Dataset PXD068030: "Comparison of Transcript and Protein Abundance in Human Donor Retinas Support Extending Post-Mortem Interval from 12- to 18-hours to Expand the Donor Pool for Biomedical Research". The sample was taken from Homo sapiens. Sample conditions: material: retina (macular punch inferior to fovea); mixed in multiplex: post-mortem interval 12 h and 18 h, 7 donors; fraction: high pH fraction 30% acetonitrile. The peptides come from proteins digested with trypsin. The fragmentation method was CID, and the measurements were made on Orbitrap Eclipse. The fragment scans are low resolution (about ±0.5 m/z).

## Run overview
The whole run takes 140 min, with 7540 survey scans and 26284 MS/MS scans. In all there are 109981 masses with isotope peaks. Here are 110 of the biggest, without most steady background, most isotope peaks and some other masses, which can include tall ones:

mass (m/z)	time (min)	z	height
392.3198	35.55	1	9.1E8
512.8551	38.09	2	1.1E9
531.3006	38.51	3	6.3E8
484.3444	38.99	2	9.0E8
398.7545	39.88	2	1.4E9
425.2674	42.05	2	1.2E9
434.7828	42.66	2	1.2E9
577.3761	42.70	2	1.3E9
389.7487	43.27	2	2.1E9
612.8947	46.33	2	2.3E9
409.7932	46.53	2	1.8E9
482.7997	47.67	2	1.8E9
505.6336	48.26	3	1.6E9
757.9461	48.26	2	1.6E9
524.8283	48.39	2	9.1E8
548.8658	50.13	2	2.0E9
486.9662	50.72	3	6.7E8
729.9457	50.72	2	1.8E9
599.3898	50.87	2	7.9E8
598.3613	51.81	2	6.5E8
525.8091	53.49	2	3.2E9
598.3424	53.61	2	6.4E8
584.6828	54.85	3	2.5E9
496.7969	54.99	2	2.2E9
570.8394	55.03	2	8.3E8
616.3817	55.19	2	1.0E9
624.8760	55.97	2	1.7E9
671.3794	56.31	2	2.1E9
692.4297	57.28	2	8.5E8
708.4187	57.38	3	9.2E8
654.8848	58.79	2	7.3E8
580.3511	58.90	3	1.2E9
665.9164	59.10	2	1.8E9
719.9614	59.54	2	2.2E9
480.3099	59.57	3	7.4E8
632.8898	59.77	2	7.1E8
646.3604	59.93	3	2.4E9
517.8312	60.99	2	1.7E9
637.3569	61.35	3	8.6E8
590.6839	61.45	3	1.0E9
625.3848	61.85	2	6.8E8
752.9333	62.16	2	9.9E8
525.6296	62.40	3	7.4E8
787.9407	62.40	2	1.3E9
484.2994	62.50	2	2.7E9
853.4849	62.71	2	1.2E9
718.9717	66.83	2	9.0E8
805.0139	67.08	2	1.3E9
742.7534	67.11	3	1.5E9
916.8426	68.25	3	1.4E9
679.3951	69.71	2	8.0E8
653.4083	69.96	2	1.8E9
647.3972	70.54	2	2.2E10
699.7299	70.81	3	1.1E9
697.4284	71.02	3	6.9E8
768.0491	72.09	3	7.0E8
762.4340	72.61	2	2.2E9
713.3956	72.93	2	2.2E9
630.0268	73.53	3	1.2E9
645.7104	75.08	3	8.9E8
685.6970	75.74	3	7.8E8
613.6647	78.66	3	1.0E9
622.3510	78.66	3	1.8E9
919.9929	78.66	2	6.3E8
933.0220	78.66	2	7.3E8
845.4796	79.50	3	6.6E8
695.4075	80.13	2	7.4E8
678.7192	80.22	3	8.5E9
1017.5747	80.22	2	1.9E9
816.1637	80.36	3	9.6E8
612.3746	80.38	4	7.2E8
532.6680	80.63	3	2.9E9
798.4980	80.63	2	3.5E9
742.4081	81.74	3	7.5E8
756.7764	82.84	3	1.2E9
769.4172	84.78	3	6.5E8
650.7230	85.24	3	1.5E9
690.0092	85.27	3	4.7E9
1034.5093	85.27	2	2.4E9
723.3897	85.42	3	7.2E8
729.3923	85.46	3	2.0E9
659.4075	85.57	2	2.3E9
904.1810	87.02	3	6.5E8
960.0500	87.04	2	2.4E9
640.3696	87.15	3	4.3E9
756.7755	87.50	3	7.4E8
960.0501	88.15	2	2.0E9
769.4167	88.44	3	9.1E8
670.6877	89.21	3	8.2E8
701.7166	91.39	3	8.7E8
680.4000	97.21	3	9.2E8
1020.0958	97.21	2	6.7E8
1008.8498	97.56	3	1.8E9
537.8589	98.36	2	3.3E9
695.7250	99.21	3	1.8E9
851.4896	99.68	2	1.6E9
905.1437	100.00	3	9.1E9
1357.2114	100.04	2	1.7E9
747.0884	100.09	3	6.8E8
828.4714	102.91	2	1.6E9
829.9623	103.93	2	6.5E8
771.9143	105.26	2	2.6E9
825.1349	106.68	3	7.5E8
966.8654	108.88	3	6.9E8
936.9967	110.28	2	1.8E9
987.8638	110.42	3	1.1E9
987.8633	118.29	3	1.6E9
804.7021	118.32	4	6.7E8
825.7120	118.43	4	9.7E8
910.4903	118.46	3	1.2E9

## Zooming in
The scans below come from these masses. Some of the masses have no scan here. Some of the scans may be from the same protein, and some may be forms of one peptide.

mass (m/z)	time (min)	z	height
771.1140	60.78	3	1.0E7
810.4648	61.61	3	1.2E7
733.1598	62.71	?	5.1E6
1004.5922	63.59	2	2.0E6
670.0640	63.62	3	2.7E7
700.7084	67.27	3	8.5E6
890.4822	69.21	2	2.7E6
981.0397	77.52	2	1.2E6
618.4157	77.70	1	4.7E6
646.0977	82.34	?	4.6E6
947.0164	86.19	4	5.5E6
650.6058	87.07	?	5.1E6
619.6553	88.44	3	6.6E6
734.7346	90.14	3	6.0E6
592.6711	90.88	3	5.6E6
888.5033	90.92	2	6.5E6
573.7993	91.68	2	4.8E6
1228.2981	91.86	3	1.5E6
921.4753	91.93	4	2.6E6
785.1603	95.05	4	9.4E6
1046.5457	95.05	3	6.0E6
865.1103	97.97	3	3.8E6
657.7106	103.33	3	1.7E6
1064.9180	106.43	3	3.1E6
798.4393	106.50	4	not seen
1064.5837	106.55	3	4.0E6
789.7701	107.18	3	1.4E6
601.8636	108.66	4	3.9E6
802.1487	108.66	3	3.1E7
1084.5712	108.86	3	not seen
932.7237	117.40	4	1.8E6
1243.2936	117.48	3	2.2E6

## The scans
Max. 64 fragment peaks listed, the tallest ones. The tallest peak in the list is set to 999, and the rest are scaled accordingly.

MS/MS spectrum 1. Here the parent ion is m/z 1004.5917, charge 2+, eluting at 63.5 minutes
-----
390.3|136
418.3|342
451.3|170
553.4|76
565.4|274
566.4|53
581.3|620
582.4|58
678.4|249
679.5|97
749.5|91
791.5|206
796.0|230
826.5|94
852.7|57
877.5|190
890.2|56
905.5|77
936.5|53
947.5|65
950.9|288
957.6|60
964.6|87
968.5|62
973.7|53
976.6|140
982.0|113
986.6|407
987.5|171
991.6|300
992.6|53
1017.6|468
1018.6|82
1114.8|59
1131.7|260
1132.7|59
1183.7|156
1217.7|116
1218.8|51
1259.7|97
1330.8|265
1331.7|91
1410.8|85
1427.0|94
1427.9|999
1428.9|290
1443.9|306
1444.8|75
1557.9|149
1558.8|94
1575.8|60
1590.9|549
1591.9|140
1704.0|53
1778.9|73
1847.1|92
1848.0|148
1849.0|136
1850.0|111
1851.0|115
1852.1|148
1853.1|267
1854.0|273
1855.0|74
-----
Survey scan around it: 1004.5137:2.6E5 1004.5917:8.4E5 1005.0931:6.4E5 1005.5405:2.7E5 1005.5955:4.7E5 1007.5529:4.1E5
Best candidate: (tmtpro)-IYPAQNPELLNK(tmtpro)
Confidence: secure
Not ruled out: -
From: NAD(P) transhydrogenase, mitochondrial (NNT, Q13423)
Interpreted peaks: 390.3 a1 | 418.3 b1 | 451.3 y1 | 553.4 a2 | 565.4 y2 | 581.3 b2 | 582.4 b2 isotope | 678.4 b3 or y3 | 749.5 b4 | 791.5 y4 | 796.0 y11++ | 877.5 b5 | 973.7 b6-H2O | 991.6 b6 | 992.6 b6 isotope | 1017.6 y6 | 1018.6 y6 isotope | 1114.8 y7-NH3 | 1131.7 y7 | 1132.7 y7 isotope | 1217.7 b8 | 1218.8 b8 isotope | 1259.7 y8 | 1330.8 y9 or b9 | 1410.8 y10-NH3 | 1427.9 y10 | 1428.9 y10 isotope | 1443.9 b10 | 1444.8 b10 isotope | 1557.9 b11 | 1558.8 b11 isotope | 1590.9 y11 | 1591.9 y11 isotope

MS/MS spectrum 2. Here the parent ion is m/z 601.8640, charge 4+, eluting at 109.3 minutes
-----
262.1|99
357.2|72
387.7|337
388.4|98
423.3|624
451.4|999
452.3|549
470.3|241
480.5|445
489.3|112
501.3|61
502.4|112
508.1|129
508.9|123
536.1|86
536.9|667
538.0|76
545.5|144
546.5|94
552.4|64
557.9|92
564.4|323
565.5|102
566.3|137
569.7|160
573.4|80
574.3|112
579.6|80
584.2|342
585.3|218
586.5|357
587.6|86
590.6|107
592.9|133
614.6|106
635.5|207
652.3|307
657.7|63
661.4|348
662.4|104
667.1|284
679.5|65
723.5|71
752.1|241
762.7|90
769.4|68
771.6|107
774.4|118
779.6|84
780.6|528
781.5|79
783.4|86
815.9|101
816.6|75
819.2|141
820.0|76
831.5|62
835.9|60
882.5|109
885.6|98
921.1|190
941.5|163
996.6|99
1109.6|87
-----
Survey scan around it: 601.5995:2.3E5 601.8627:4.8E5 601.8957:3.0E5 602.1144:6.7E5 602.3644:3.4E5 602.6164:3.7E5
Best candidate: (tmtpro)-DVAAIAGGLVDAEALVALK(tmtpro)
Confidence: secure
Not ruled out: -
From: NADH-ubiquinone oxidoreductase 75 kDa subunit, mitochondrial (NDUFS1, P28331)
Interpreted peaks: 423.3 b6++ | 451.4 y1 | 480.5 b8++ | 501.3 b2-H2O | 536.9 b9++ | 564.4 y2 | 565.5 y2 isotope | 586.5 b10++ | 635.5 y3 | 661.4 b4 | 662.4 b4 isotope | 667.1 y10++ | 679.5 b12++ | 723.5 y11++ | 752.1 y12++ | 774.4 b5 | 779.6 b14++ | 780.6 y13++ | 815.9 y14++ | 835.9 b15++ | 885.6 b16++ | 921.1 b17++ | 941.5 b8-H2O

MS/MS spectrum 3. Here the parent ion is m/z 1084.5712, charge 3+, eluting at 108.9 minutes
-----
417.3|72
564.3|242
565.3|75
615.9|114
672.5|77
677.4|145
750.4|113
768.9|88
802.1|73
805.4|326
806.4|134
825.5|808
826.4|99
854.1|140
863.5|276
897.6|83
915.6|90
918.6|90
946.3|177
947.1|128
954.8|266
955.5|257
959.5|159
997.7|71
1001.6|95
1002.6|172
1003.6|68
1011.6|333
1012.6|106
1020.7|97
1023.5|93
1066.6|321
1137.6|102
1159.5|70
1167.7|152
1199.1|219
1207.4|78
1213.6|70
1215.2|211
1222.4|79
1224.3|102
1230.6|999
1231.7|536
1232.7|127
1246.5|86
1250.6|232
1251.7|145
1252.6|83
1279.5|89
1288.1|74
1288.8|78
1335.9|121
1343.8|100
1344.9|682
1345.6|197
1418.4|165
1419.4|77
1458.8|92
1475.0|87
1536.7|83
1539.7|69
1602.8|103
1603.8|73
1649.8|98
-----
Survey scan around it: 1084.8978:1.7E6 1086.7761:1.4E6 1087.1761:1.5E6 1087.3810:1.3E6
Best candidate: no confident match

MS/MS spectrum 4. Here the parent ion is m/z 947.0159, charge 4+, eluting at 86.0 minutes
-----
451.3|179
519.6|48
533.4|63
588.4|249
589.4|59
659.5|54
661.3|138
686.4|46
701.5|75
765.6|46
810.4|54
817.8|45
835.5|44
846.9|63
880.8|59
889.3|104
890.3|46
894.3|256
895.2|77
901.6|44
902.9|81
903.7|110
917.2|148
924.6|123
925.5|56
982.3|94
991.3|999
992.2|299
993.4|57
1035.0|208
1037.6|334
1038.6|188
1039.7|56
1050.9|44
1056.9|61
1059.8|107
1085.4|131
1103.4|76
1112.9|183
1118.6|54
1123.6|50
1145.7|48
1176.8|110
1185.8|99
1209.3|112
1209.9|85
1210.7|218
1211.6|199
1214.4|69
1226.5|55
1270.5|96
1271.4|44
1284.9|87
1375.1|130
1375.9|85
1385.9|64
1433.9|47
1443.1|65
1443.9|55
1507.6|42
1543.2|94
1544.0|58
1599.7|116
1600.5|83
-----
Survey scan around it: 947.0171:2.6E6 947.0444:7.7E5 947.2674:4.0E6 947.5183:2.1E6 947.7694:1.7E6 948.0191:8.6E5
Best candidate: (tmtpro)-LDYNNIPTVVFSHPPIGTVGLTEDEAIHK(tmtpro)
Confidence: secure
Not ruled out: -
From: Glutathione reductase, mitochondrial (GSR, P00390)
Interpreted peaks: 451.3 y1 | 533.4 b2 | 588.4 y2 | 589.4 y2 isotope | 661.3 y16+++ | 701.5 y3 | 810.4 b4 | 894.3 y14++ | 901.6 y5 | 902.9 b13++ | 917.2 y23+++ | 924.6 b5 | 925.5 b5 isotope | 982.3 y16-H2O++ | 991.3 y16++ | 1037.6 b6 | 1038.6 b6 isotope | 1056.9 b16++ | 1059.8 y17++ | 1085.4 b17++ | 1103.4 y18++ | 1145.7 y7 | 1176.8 y19++ | 1226.5 y20++ | 1270.5 b21++ | 1375.1 y23++ | 1433.9 b10 | 1443.1 b24++ | 1507.6 b25++ | 1543.2 b26++ | 1599.7 b27++

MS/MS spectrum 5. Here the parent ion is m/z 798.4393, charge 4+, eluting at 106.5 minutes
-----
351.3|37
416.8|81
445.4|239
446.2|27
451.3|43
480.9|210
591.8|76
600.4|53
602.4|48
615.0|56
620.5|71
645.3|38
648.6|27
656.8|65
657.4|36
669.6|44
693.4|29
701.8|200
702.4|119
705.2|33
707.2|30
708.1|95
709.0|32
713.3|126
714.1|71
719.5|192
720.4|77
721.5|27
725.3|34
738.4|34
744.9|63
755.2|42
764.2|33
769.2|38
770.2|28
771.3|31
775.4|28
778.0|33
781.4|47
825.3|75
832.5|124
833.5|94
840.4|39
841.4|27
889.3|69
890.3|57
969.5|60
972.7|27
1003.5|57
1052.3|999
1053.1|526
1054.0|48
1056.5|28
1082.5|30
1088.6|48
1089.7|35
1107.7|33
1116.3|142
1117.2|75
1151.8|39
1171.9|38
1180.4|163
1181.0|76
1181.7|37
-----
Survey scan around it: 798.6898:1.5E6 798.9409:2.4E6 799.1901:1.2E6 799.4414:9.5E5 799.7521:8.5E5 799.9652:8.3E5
Best candidate: (tmtpro)-TLTVLGAQPDLLSYEDLELAVGHLYR
Confidence: probable
Not ruled out: -
From: MMS19 nucleotide excision repair protein homolog (MMS19, Q96T76)
Interpreted peaks: 416.8 b5++ | 445.4 b6++ | 451.3 y3 | 480.9 b7++ | 602.4 b3-H2O | 620.5 b3 | 645.3 y5 | 701.8 y18+++ | 708.1 y12++ | 719.5 b4 | 720.4 b4 isotope | 832.5 b5 | 1003.5 y17++ | 1052.3 y18++ | 1088.6 b8 | 1089.7 b8 isotope | 1116.3 y19++ | 1180.4 y21++

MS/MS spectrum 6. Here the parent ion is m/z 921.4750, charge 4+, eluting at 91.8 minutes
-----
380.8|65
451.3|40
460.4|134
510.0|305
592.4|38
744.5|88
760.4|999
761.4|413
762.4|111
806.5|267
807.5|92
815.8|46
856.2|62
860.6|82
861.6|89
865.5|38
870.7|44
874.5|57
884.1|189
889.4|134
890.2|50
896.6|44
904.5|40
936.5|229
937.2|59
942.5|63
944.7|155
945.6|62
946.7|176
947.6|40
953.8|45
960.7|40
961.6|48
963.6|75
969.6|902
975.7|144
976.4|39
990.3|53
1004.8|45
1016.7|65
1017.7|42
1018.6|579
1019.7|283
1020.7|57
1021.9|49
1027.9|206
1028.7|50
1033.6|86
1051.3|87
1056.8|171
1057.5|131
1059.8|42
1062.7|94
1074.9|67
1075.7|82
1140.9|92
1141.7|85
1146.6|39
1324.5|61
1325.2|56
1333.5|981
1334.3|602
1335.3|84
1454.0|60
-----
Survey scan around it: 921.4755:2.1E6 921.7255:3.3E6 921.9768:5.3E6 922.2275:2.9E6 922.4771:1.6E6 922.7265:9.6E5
Best candidate: (tmtpro)-ATLTDLVPGTEYGVGISAVMNSQQSVPATMNAR
Confidence: probable
Not ruled out: -
From: Tenascin-R (TNR, Q92752)
Interpreted peaks: 380.8 y7++ | 460.4 b6++ or b2-NH3 | 510.0 b7++ | 592.4 y5 | 760.4 y7 | 761.4 y7 isotope | 806.5 b5 | 807.5 b5 isotope | 861.6 b14++ | 896.6 y17++ | 946.7 b16++ or y9 | 990.3 b17++ | 1016.7 b18-H2O++ | 1018.6 b7 | 1019.7 b7 isotope | 1057.5 y10-NH3 | 1059.8 y21++ | 1140.9 b20++ | 1333.5 y26++

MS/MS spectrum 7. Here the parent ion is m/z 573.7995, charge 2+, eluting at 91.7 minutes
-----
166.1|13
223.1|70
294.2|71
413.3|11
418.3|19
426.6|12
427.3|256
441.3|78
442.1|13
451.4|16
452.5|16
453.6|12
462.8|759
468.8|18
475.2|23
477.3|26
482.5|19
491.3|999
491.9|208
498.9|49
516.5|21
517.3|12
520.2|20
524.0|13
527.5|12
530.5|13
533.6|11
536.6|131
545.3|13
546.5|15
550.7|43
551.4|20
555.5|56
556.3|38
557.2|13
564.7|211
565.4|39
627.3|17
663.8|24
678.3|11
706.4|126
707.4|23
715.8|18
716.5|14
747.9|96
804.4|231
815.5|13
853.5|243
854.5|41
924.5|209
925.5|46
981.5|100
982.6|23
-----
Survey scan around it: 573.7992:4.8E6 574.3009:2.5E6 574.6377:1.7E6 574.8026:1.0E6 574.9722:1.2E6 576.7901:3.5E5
Best candidate: (tmtpro)-GGTWFAGF
Confidence: secure
Not ruled out: -
From: NADH dehydrogenase [ubiquinone] flavoprotein 1, mitochondrial (NDUFV1, P49821)
Interpreted peaks: 223.1 y2 | 294.2 y3 | 441.3 y4 | 442.1 y4 isotope | 564.7 precursor-H2O++ | 706.4 b4 | 707.4 b4 isotope | 853.5 b5 | 854.5 b5 isotope | 924.5 b6 | 925.5 b6 isotope | 981.5 b7 | 982.6 b7 isotope

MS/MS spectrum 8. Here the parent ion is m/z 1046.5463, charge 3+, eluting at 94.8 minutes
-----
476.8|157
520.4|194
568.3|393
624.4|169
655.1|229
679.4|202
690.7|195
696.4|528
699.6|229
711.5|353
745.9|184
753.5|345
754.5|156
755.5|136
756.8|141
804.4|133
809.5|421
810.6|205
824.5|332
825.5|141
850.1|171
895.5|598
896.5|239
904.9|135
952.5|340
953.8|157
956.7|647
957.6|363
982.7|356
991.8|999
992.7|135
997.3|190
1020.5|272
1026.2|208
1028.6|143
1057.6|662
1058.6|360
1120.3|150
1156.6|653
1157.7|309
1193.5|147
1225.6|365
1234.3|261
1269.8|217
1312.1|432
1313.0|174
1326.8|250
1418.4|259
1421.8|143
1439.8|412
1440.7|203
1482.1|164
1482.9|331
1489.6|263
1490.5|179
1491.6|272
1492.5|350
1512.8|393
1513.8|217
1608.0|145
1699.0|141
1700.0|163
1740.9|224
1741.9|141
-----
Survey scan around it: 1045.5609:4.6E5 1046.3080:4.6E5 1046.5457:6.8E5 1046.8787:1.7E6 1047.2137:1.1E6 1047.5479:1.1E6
Best candidate: (tmtpro)-TFAEAAGSGETLSVDQLVTFLQHQQR
Confidence: secure
Not ruled out: -
From: 1-phosphatidylinositol 4,5-bisphosphate phosphodiesterase delta-1 (PLCD1, P51178)
Interpreted peaks: 476.8 b7++ | 520.4 b8++ or y8-H2O++ | 568.3 y4 | 624.4 b3 | 679.4 y5-NH3 | 696.4 y5 | 699.6 y11++ | 753.5 b4 | 754.5 b4 isotope | 804.4 b14-H2O++ | 809.5 y6 | 810.6 y6 isotope | 824.5 b5 | 825.5 b5 isotope | 850.1 y14++ | 895.5 b6 | 896.5 b6 isotope | 952.5 b7 | 956.7 y7 | 957.6 y7 isotope | 982.7 b17-H2O++ | 991.8 b17++ | 1057.6 y8 | 1058.6 y8 isotope | 1156.6 y9 | 1193.5 y22++ | 1225.6 b10 | 1269.8 y10 | 1326.8 b11 | 1418.4 b24++ | 1421.8 b12-H2O | 1439.8 b12 | 1440.7 b12 isotope | 1482.1 b25++ | 1512.8 y12 | 1513.8 y12 isotope | 1699.0 y14 | 1700.0 y14 isotope | 1740.9 b15 | 1741.9 b15 isotope

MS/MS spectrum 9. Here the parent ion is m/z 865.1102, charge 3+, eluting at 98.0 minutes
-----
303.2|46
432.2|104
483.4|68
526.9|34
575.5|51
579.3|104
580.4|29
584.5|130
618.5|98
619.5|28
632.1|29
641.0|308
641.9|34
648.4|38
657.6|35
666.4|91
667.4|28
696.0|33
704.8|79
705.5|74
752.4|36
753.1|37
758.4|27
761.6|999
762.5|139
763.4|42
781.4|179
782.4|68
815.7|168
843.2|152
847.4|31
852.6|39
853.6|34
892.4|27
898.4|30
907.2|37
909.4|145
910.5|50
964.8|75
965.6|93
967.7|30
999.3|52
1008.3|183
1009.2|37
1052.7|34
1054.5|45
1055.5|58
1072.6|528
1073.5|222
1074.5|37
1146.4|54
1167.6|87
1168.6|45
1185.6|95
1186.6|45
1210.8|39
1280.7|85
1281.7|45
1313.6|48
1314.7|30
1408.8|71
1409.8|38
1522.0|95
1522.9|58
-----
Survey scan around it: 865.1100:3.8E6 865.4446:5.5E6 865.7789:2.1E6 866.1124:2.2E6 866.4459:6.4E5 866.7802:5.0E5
Best candidate: (tmtpro)-SLLSM(ox)LSDLQIYQDSFEQR
Confidence: secure
Not ruled out: -
From: Cullin-4B (CUL4B, Q13620)
Interpreted peaks: 303.2 y2 | 432.2 y3 | 579.3 y4 | 580.4 y4 isotope | 584.5 y9-H2O++ or b8++ | 618.5 b3 | 619.5 b3 isotope | 632.1 b9-H2O++ | 641.0 b9++ | 657.6 y10++ | 666.4 y5 | 667.4 y5 isotope | 696.0 b10-H2O++ | 705.5 b4 | 761.6 b11++ | 781.4 y6 | 782.4 y6 isotope | 843.2 b12++ | 852.6 b5 | 892.4 y7-NH3 | 907.2 b13++ | 909.4 y7 | 910.5 y7 isotope | 964.8 b14++ | 965.6 b6 | 1008.3 b15++ | 1052.7 b7 | 1054.5 y8-H2O | 1055.5 y8-NH3 | 1072.6 y8 or b16-H2O++ | 1167.6 b8 | 1168.6 b8 isotope | 1185.6 y9 | 1186.6 y9 isotope | 1280.7 b9 | 1281.7 b9 isotope | 1313.6 y10 | 1314.7 y10 isotope | 1408.8 b10 | 1409.8 b10 isotope | 1522.0 b11 | 1522.9 b11 isotope

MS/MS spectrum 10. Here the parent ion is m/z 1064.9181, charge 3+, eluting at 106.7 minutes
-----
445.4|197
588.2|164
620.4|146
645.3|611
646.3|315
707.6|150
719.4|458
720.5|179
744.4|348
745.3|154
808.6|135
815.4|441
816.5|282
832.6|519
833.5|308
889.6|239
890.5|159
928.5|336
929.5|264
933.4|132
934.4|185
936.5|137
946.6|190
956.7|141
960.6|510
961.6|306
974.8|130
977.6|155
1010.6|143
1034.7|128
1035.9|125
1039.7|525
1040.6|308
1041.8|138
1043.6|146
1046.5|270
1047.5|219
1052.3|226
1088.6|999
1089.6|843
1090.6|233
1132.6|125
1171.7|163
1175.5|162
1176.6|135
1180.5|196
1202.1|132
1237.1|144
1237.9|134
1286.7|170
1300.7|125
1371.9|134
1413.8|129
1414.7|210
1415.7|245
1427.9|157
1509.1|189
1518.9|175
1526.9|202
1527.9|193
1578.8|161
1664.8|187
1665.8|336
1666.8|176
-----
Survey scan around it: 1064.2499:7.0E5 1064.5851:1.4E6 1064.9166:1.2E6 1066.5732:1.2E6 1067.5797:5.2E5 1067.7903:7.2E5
Best candidate: (tmtpro)-TLTVLGAQPDLLSYEDLELAVGHLYR via the M+2 peak
Confidence: secure
Not ruled out: -
From: MMS19 nucleotide excision repair protein homolog (MMS19, Q96T76)
Interpreted peaks: 588.2 y4 | 620.4 b3 | 645.3 y5 | 646.3 y5 isotope | 719.4 b4 | 720.5 b4 isotope | 744.4 y6 | 745.3 y6 isotope | 815.4 y7 | 816.5 y7 isotope | 832.6 b5 | 833.5 b5 isotope | 889.6 b6 or y15++ | 928.5 y8 | 960.6 b7 | 961.6 b7 isotope | 1052.3 y18++ | 1088.6 b8 | 1089.6 b8 isotope | 1132.6 b18++ | 1237.1 y22++ | 1300.7 b10 | 1413.8 b11 | 1414.7 y12 | 1509.1 b25++ | 1526.9 b12 | 1527.9 b12 isotope | 1664.8 y14

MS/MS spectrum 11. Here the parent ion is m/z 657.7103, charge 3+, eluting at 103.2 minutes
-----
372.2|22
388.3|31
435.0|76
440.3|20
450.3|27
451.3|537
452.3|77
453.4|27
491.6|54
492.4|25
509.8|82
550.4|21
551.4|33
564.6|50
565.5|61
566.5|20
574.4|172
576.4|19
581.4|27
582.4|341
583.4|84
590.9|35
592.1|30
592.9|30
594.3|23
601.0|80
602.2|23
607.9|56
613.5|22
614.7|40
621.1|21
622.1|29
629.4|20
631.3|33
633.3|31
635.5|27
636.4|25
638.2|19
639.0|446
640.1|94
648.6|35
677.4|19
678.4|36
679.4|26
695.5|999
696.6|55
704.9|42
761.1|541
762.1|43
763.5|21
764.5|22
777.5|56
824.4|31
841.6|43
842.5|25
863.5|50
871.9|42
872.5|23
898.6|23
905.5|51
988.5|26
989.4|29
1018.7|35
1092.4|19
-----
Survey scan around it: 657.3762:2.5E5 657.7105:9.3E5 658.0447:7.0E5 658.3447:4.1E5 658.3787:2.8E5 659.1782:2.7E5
Best candidate: (tmtpro)-ELMVQLEELMK(tmtpro)
Confidence: secure
Not ruled out: -
From: Dystrobrevin beta (DTNB, O60941)
Interpreted peaks: 451.3 y1 | 452.3 y1 isotope | 509.8 b6++ | 574.4 b7++ | 582.4 y2 | 583.4 y2 isotope | 639.0 b8++ | 677.4 y3-H2O | 678.4 b3 | 695.5 y3 | 696.6 y3 isotope | 761.1 b10++ | 777.5 b4 | 824.4 y4 | 905.5 b5 | 1018.7 b6

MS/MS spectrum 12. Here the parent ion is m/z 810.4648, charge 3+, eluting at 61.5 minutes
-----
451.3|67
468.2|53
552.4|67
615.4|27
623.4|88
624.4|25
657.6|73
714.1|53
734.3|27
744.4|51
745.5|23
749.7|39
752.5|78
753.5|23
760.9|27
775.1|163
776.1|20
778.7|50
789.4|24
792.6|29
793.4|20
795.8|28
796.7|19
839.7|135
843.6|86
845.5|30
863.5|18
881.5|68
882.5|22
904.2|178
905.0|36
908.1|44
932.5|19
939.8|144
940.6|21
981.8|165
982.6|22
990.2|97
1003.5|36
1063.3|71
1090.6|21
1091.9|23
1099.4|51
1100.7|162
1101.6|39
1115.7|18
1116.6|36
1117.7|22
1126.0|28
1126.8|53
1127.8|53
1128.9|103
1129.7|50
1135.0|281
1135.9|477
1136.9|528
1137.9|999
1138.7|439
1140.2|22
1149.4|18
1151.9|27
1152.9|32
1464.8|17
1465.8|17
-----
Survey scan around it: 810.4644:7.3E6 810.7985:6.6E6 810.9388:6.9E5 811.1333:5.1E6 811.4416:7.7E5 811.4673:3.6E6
Best candidate: (tmtpro)-YFETSALK(tmtpro)EEATK(tmtpro)
Confidence: secure
Not ruled out: -
From: Microtubule-associated protein 2 (MAP2, P11137)
Interpreted peaks: 451.3 y1 | 468.2 b1 | 552.4 y2 | 615.4 b2 | 623.4 y3 | 624.4 y3 isotope | 657.6 y6++ | 714.1 y7++ | 744.4 b3 | 745.5 b3 isotope | 749.7 y8++ | 752.5 y4 | 753.5 y4 isotope | 775.1 b8++ | 839.7 b9++ | 843.6 y10++ | 845.5 b4 | 881.5 y5 | 882.5 y5 isotope | 904.2 b10++ | 908.1 y11++ | 932.5 b5 | 939.8 b11++ | 981.8 y12++ | 990.2 b12++ | 1003.5 b6 | 1116.6 b7 | 1117.7 b7 isotope

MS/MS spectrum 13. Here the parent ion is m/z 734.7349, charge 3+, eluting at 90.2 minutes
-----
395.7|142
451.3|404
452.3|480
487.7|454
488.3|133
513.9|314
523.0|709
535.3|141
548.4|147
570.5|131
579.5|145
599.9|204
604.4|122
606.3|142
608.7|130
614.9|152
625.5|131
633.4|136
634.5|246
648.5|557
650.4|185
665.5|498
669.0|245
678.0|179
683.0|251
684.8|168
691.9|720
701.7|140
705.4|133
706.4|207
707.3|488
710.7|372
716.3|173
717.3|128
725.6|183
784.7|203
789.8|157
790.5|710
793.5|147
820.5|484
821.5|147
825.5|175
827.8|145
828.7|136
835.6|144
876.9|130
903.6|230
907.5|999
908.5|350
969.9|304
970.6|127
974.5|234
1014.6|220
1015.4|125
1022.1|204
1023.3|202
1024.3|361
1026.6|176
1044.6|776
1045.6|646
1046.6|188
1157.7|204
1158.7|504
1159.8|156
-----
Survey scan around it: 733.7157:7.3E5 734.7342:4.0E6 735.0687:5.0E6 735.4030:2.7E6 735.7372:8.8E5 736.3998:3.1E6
Best candidate: (tmtpro)-VEAEGLAALHSLTAC(cam)LSR
Confidence: secure
Not ruled out: -
From: MMS19 nucleotide excision repair protein homolog (MMS19, Q96T76)
Interpreted peaks: 523.0 y9++ | 535.3 y4 | 579.5 y10++ | 604.4 b3 | 606.3 y5 | 614.9 y11++ | 648.5 b10++ | 650.4 y12++ | 683.0 b11-H2O++ | 691.9 b11++ | 705.4 a4 | 707.3 y6 | 790.5 b5 | 820.5 y7 | 821.5 y7 isotope | 825.5 b14-H2O++ | 835.6 y16++ | 903.6 b6 | 907.5 y8 | 908.5 y8 isotope | 974.5 b7 | 1014.6 b17++ | 1044.6 y9 | 1157.7 y10 | 1158.7 b9 | 1159.8 b9 isotope

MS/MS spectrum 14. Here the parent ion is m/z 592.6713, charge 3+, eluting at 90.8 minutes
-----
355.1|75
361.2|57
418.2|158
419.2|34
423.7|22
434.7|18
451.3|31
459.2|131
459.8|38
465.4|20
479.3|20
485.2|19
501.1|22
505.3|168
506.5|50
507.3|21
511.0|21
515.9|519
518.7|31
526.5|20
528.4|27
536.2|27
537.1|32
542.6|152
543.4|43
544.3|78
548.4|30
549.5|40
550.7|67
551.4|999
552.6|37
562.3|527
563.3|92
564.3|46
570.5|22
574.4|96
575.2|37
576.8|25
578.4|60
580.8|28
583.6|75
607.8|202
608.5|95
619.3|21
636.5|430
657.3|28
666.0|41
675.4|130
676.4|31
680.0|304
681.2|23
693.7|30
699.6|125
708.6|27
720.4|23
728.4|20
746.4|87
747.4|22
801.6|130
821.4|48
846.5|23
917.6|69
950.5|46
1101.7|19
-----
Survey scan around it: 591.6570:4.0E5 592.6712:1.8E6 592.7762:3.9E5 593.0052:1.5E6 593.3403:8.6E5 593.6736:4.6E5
Best candidate: (tmtpro)-LELGEALALGSGWR
Confidence: secure
Not ruled out: -
From: U8 snoRNA-decapping enzyme (NUDT16, Q96DE0)
Interpreted peaks: 361.2 y2 | 418.2 y3 | 419.2 y3 isotope | 459.2 b6++ | 505.3 y4 | 515.9 b7++ | 542.6 b8-H2O++ | 544.3 y5-H2O | 551.4 b8++ | 562.3 y5 | 563.3 y5 isotope | 607.8 b9++ | 636.5 b10++ | 657.3 y6-H2O | 675.4 y6 | 676.4 y6 isotope | 680.0 y13++ or b11++ | 699.6 b12-H2O++ or b4-H2O | 728.4 y7-H2O | 746.4 y7 | 747.4 y7 isotope | 801.6 b13++ | 846.5 b5 | 917.6 b6 | 1101.7 b8

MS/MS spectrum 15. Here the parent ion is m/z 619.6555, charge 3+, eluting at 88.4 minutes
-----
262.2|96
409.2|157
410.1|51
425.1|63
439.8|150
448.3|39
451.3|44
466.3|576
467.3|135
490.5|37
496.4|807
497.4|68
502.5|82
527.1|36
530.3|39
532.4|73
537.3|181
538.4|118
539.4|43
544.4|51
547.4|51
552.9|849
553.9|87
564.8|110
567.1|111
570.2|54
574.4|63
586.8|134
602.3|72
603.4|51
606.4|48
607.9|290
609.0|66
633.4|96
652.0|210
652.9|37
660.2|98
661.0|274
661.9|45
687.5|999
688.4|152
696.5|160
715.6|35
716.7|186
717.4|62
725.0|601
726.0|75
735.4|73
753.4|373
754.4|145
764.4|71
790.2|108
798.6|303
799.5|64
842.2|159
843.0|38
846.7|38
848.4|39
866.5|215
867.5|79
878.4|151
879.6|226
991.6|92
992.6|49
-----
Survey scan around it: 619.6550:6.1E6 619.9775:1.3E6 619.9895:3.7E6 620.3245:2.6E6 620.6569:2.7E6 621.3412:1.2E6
Best candidate: (tmtpro)-NDVMNLLESAGFSR
Confidence: secure
Not ruled out: -
From: Structural maintenance of chromosomes protein 3 (SMC3, Q9UQE7)
Interpreted peaks: 262.2 y2 | 409.2 y3 | 410.1 y3 isotope | 448.3 y4-H2O | 466.3 y4 | 467.3 y4 isotope | 490.5 y9++ | 496.4 b6++ | 537.3 y5 | 547.4 y10++ | 552.9 b7++ | 606.4 y6-H2O | 633.4 b3 | 652.0 b9-H2O++ | 661.0 b9++ | 687.5 b10-H2O++ | 696.5 b10++ | 725.0 b11++ | 735.4 y7-H2O | 753.4 y7 | 754.4 y7 isotope | 764.4 b4 | 798.6 b12++ | 842.2 b13++ | 848.4 y8-H2O | 866.5 y8 | 867.5 y8 isotope | 878.4 b5 | 991.6 b6 | 992.6 b6 isotope

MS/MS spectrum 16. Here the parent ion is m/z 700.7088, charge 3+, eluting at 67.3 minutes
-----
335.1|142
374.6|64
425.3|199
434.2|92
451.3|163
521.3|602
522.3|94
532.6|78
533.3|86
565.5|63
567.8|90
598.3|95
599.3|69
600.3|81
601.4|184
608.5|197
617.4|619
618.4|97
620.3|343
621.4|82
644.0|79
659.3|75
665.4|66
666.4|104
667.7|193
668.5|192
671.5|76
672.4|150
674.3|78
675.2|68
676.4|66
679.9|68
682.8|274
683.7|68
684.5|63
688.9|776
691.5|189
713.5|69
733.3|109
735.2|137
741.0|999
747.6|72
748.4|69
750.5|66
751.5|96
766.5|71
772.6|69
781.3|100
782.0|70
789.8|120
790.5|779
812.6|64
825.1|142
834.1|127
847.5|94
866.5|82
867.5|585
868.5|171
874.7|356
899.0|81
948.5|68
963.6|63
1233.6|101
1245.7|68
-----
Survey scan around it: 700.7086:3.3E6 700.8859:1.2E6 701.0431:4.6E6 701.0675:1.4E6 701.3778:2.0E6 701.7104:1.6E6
Best candidate: (tmtpro)-LNFSTPTSTNIVSVC(cam)R
Confidence: secure
Not ruled out: -
From: Phosphoribosylformylglycinamidine synthase (PFAS, O15067)
Interpreted peaks: 335.1 y2 | 434.2 y3 | 521.3 y4 | 522.3 y4 isotope | 533.3 b7++ | 567.8 b8-H2O++ | 608.5 y11-H2O++ | 617.4 y11++ | 620.3 y5 | 621.4 y5 isotope | 667.7 y12++ | 733.3 y6 | 741.0 b11++ | 766.5 b4 | 790.5 b12++ | 825.1 b13-H2O++ | 834.1 b13++ | 847.5 y7 | 867.5 b5 | 868.5 b5 isotope | 874.7 b14-H2O++ | 948.5 y8 | 963.6 b15++ | 1233.6 y11

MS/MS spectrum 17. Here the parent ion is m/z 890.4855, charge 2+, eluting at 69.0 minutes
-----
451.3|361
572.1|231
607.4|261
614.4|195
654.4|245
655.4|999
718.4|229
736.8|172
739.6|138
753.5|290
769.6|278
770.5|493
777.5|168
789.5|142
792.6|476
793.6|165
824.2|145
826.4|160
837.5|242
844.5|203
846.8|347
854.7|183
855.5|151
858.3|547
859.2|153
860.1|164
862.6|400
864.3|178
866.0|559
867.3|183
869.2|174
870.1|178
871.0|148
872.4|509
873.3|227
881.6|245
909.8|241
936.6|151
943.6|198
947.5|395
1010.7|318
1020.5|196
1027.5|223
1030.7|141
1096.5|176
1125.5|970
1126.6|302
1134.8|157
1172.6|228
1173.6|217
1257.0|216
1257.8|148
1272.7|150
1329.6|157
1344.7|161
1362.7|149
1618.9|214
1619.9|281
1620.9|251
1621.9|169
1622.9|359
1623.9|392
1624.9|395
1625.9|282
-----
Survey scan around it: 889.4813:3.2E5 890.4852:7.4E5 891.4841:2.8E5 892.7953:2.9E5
Best candidate: (tmtpro)-MFAVEQDGFK(tmtpro)
Confidence: secure
Not ruled out: -
From: Nidogen-1 (NID1, P14543)
Interpreted peaks: 451.3 y1 | 654.4 b3 | 655.4 y3 | 753.5 b4 | 770.5 y4 | 881.6 precursor-H2O++ | 1010.7 b6 | 1027.5 y6 | 1125.5 b7 | 1126.6 y7 | 1329.6 b9 | 1344.7 y9

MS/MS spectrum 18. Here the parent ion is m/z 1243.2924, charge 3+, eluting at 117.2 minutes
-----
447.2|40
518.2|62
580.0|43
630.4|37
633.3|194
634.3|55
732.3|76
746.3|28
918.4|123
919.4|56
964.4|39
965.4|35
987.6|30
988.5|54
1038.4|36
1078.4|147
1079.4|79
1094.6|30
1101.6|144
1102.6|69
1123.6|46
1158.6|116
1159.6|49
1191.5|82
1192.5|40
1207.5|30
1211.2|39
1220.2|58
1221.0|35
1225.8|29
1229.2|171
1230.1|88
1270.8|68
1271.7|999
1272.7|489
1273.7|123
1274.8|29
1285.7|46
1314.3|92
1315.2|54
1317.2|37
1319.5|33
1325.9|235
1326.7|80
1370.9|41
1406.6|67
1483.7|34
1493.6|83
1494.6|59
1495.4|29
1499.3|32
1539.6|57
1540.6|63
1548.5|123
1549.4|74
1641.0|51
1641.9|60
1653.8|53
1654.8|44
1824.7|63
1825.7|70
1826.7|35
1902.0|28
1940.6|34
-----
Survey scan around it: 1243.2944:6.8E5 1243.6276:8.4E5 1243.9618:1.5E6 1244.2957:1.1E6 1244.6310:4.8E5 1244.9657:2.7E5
Best candidate: (tmtpro)-ILVQDDLGLPN(deam)GLTFDAFSSQLC(cam)WVDAGTNR
Confidence: probable
Not ruled out: -
From: Nidogen-1 (NID1, P14543)
Interpreted peaks: 447.2 y4 | 518.2 y5 | 630.4 b3 | 633.3 y6 | 634.3 y6 isotope | 732.3 y7 | 918.4 y8 | 919.4 y8 isotope | 987.6 y17++ | 988.5 b6 | 1078.4 y9 | 1079.4 y9 isotope | 1094.6 y19++ | 1101.6 b7 | 1102.6 b7 isotope | 1158.6 b8 | 1159.6 b8 isotope | 1191.5 y10 | 1192.5 y10 isotope | 1229.2 y22++ | 1271.7 b9 | 1272.7 b9 isotope | 1285.7 y23++ | 1314.3 y24++ | 1319.5 y11 | 1325.9 b22++ | 1406.6 y12 | 1483.7 b11 | 1493.6 y13 | 1494.6 y13 isotope | 1548.5 b25++ | 1653.8 b13 | 1654.8 b13 isotope | 1902.0 b15

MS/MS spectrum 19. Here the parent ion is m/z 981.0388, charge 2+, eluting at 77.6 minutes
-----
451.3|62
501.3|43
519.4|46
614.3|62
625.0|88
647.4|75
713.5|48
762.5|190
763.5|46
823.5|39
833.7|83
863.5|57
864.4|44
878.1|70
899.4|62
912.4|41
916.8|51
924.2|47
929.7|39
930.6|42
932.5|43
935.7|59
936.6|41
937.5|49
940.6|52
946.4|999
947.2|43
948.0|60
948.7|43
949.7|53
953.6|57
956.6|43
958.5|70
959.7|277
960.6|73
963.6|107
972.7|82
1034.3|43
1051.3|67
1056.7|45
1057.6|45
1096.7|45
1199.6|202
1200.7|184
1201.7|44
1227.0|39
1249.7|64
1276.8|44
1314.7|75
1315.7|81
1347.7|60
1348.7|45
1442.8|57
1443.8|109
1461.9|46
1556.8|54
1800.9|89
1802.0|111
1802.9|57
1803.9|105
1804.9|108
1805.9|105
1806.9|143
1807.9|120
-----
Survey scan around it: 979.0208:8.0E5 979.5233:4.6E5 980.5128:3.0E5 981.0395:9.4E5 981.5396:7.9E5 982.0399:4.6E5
Best candidate: (tmtpro)-TLQDTLSNAVIYYR
Confidence: secure
Not ruled out: -
From: Kelch repeat and BTB domain-containing protein 4 (KBTBD4, Q9NVX7)
Interpreted peaks: 519.4 b2 | 614.3 y4 | 647.4 b3 | 713.5 y5 | 762.5 b4 | 763.5 b4 isotope | 863.5 b5 | 948.7 a6 | 958.5 b6-H2O | 959.7 b6-NH3 | 960.6 b6-NH3 isotope | 1199.6 y10 | 1200.7 y10 isotope | 1314.7 y11 | 1347.7 b10 | 1348.7 b10 isotope | 1443.8 b11-NH3

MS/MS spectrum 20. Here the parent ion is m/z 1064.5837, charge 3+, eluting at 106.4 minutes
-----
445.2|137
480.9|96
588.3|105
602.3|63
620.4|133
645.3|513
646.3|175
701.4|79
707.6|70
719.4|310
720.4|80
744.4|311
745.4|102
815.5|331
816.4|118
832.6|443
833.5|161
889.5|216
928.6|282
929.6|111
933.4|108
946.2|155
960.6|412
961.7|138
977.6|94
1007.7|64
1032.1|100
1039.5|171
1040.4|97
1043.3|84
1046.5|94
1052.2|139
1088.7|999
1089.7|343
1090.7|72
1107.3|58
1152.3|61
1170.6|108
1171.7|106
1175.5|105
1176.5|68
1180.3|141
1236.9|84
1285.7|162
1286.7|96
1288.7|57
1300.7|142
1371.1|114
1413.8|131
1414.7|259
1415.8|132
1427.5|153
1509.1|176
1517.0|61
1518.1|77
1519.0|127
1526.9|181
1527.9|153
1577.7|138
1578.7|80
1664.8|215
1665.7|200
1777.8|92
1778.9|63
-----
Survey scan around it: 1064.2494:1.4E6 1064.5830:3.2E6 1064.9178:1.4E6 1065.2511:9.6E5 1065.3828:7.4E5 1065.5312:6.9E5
Best candidate: (tmtpro)-TLTVLGAQPDLLSYEDLELAVGHLYR via the M+1 peak
Confidence: secure
Not ruled out: -
From: MMS19 nucleotide excision repair protein homolog (MMS19, Q96T76)
Interpreted peaks: 480.9 b7++ | 588.3 y4 | 602.3 b3-H2O | 620.4 b3 | 645.3 y5 | 646.3 y5 isotope | 701.4 b4-H2O | 719.4 b4 | 720.4 b4 isotope | 744.4 y6 | 745.4 y6 isotope | 815.5 y7 | 816.4 y7 isotope | 832.6 b5 | 833.5 b5 isotope | 889.5 b6 or y15++ | 928.6 y8 | 929.6 y8 isotope | 946.2 y16++ | 960.6 b7 | 961.7 b7 isotope | 1039.5 y9-H2O | 1040.4 y9-H2O isotope | 1052.2 y18++ | 1088.7 b8 | 1089.7 b8 isotope | 1170.6 y10 | 1180.3 y21++ | 1236.9 y22++ | 1285.7 y11 | 1286.7 y11 isotope | 1300.7 b10 | 1371.1 b23++ | 1413.8 b11 | 1414.7 y12 | 1415.8 y12 isotope | 1427.5 b24++ | 1509.1 b25++ | 1526.9 b12 | 1527.9 b12 isotope | 1577.7 y13 | 1578.7 y13 isotope | 1664.8 y14 | 1665.7 y14 isotope | 1777.8 y15 | 1778.9 y15 isotope

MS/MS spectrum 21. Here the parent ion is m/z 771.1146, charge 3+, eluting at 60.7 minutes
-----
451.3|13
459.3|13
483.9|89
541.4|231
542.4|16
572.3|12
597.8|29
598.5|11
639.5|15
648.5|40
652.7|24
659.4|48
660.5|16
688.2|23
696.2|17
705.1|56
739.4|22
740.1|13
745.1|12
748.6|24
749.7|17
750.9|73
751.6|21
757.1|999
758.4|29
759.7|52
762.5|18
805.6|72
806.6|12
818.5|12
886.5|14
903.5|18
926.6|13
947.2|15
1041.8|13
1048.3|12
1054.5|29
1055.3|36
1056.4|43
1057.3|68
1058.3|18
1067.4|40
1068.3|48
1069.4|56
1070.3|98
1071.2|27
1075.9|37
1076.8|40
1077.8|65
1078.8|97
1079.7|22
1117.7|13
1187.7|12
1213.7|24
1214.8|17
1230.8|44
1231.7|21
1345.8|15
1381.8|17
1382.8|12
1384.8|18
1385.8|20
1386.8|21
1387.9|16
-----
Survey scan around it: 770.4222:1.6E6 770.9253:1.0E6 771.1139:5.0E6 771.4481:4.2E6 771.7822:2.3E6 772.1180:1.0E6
Best candidate: (tmtpro)-NK(tmtpro)DDLTLSR(cit)SLGLGGR
Confidence: probable
Not ruled out: -
From: Microtubule-associated protein 2 (MAP2, P11137)
Interpreted peaks: 483.9 b3++ | 541.4 b4++ | 597.8 b5++ | 648.5 b6++ | 659.4 y7 | 660.5 y7 isotope | 705.1 b7++ | 748.6 b8++ | 1069.4 b15++ | 1230.8 y12 | 1231.7 y12 isotope

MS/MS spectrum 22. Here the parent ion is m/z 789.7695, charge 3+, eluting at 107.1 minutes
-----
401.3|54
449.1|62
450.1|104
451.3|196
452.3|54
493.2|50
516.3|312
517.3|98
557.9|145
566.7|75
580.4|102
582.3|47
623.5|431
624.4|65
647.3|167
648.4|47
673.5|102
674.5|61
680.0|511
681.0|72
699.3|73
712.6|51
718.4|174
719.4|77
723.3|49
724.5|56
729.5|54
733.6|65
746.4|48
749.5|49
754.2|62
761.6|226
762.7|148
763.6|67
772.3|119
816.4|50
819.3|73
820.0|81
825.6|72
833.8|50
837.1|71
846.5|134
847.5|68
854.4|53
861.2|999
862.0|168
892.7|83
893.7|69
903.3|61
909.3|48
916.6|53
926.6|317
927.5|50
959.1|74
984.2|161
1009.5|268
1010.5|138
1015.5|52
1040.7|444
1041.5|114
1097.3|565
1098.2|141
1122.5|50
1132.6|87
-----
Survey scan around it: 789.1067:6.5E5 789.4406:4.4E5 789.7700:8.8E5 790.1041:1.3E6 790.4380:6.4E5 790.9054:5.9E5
Best candidate: (tmtpro)-VLGVDQSEILYQAMDIIR
Confidence: probable
Not ruled out: -
From: Protein arginine N-methyltransferase 3 (PRMT3, O60678)
Interpreted peaks: 401.3 y3 | 516.3 y4 | 623.5 b9++ | 647.3 y5 | 648.4 y5 isotope | 673.5 b4 | 680.0 b10++ | 718.4 y6 | 719.4 y6 isotope | 761.6 b11++ | 825.6 b12++ | 846.5 y7 | 847.5 y7 isotope | 861.2 b13++ | 916.6 b6 | 926.6 b14++ | 984.2 b15++ | 1009.5 y8 | 1010.5 y8 isotope | 1040.7 b16++ | 1097.3 b17++ | 1122.5 y9 | 1132.6 b8

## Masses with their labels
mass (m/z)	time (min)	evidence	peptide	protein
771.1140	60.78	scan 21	(tmtpro)-NK(tmtpro)DDLTLSR(cit)SLGLGGR	MAP2
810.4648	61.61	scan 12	(tmtpro)-YFETSALK(tmtpro)EEATK(tmtpro)	MAP2
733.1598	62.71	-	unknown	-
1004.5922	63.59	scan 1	(tmtpro)-IYPAQNPELLNK(tmtpro)	NNT
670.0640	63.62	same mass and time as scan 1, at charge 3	(tmtpro)-IYPAQNPELLNK(tmtpro)	NNT
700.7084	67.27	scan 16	(tmtpro)-LNFSTPTSTNIVSVC(cam)R	PFAS
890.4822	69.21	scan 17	(tmtpro)-MFAVEQDGFK(tmtpro)	NID1
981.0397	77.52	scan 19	(tmtpro)-TLQDTLSNAVIYYR	KBTBD4
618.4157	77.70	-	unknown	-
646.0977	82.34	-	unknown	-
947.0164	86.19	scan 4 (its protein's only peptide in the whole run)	(tmtpro)-LDYNNIPTVVFSHPPIGTVGLTEDEAIHK(tmtpro)	GSR (rests on one peptide)
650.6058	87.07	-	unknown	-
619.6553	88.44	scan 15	(tmtpro)-NDVMNLLESAGFSR	SMC3
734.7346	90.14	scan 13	(tmtpro)-VEAEGLAALHSLTAC(cam)LSR	MMS19
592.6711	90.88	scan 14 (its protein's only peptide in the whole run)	(tmtpro)-LELGEALALGSGWR	NUDT16 (rests on one peptide)
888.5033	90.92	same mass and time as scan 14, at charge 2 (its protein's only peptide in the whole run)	(tmtpro)-LELGEALALGSGWR	NUDT16 (rests on one peptide)
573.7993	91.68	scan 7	(tmtpro)-GGTWFAGF	NDUFV1
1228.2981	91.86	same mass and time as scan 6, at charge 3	(tmtpro)-ATLTDLVPGTEYGVGISAVMNSQQSVPATMNAR	TNR
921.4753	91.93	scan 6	(tmtpro)-ATLTDLVPGTEYGVGISAVMNSQQSVPATMNAR	TNR
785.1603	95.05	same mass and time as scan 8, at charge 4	(tmtpro)-TFAEAAGSGETLSVDQLVTFLQHQQR	PLCD1
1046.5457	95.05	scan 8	(tmtpro)-TFAEAAGSGETLSVDQLVTFLQHQQR	PLCD1
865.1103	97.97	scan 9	(tmtpro)-SLLSM(ox)LSDLQIYQDSFEQR	CUL4B
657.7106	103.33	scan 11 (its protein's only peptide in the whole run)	(tmtpro)-ELMVQLEELMK(tmtpro)	DTNB (rests on one peptide)
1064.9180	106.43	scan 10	(tmtpro)-TLTVLGAQPDLLSYEDLELAVGHLYR via the M+2 peak	MMS19
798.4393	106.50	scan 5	(tmtpro)-TLTVLGAQPDLLSYEDLELAVGHLYR	MMS19
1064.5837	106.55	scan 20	(tmtpro)-TLTVLGAQPDLLSYEDLELAVGHLYR via the M+1 peak	MMS19
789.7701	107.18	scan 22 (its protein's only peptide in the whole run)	(tmtpro)-VLGVDQSEILYQAMDIIR	PRMT3 (rests on one peptide)
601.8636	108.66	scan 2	(tmtpro)-DVAAIAGGLVDAEALVALK(tmtpro)	NDUFS1
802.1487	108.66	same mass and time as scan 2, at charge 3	(tmtpro)-DVAAIAGGLVDAEALVALK(tmtpro)	NDUFS1
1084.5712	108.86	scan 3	unknown	-
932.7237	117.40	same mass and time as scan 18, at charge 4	(tmtpro)-ILVQDDLGLPN(deam)GLTFDAFSSQLC(cam)WVDAGTNR	NID1
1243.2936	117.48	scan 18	(tmtpro)-ILVQDDLGLPN(deam)GLTFDAFSSQLC(cam)WVDAGTNR	NID1

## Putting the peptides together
- Scans 5, 10, 13 and 20: 2 peptides of MMS19 nucleotide excision repair protein homolog (MMS19, Q96T76). These scans cover residues 317-334 and 466-491 of its 1030 residues.
- Scans 12 and 21: 2 peptides of Microtubule-associated protein 2 (MAP2, P11137). These scans cover residues 572-584 and 677-692 of its 1827 residues.
- Scans 17 and 18: 2 peptides of Nidogen-1 (NID1, P14543). These scans cover residues 497-506 and 1102-1132 of its 1247 residues.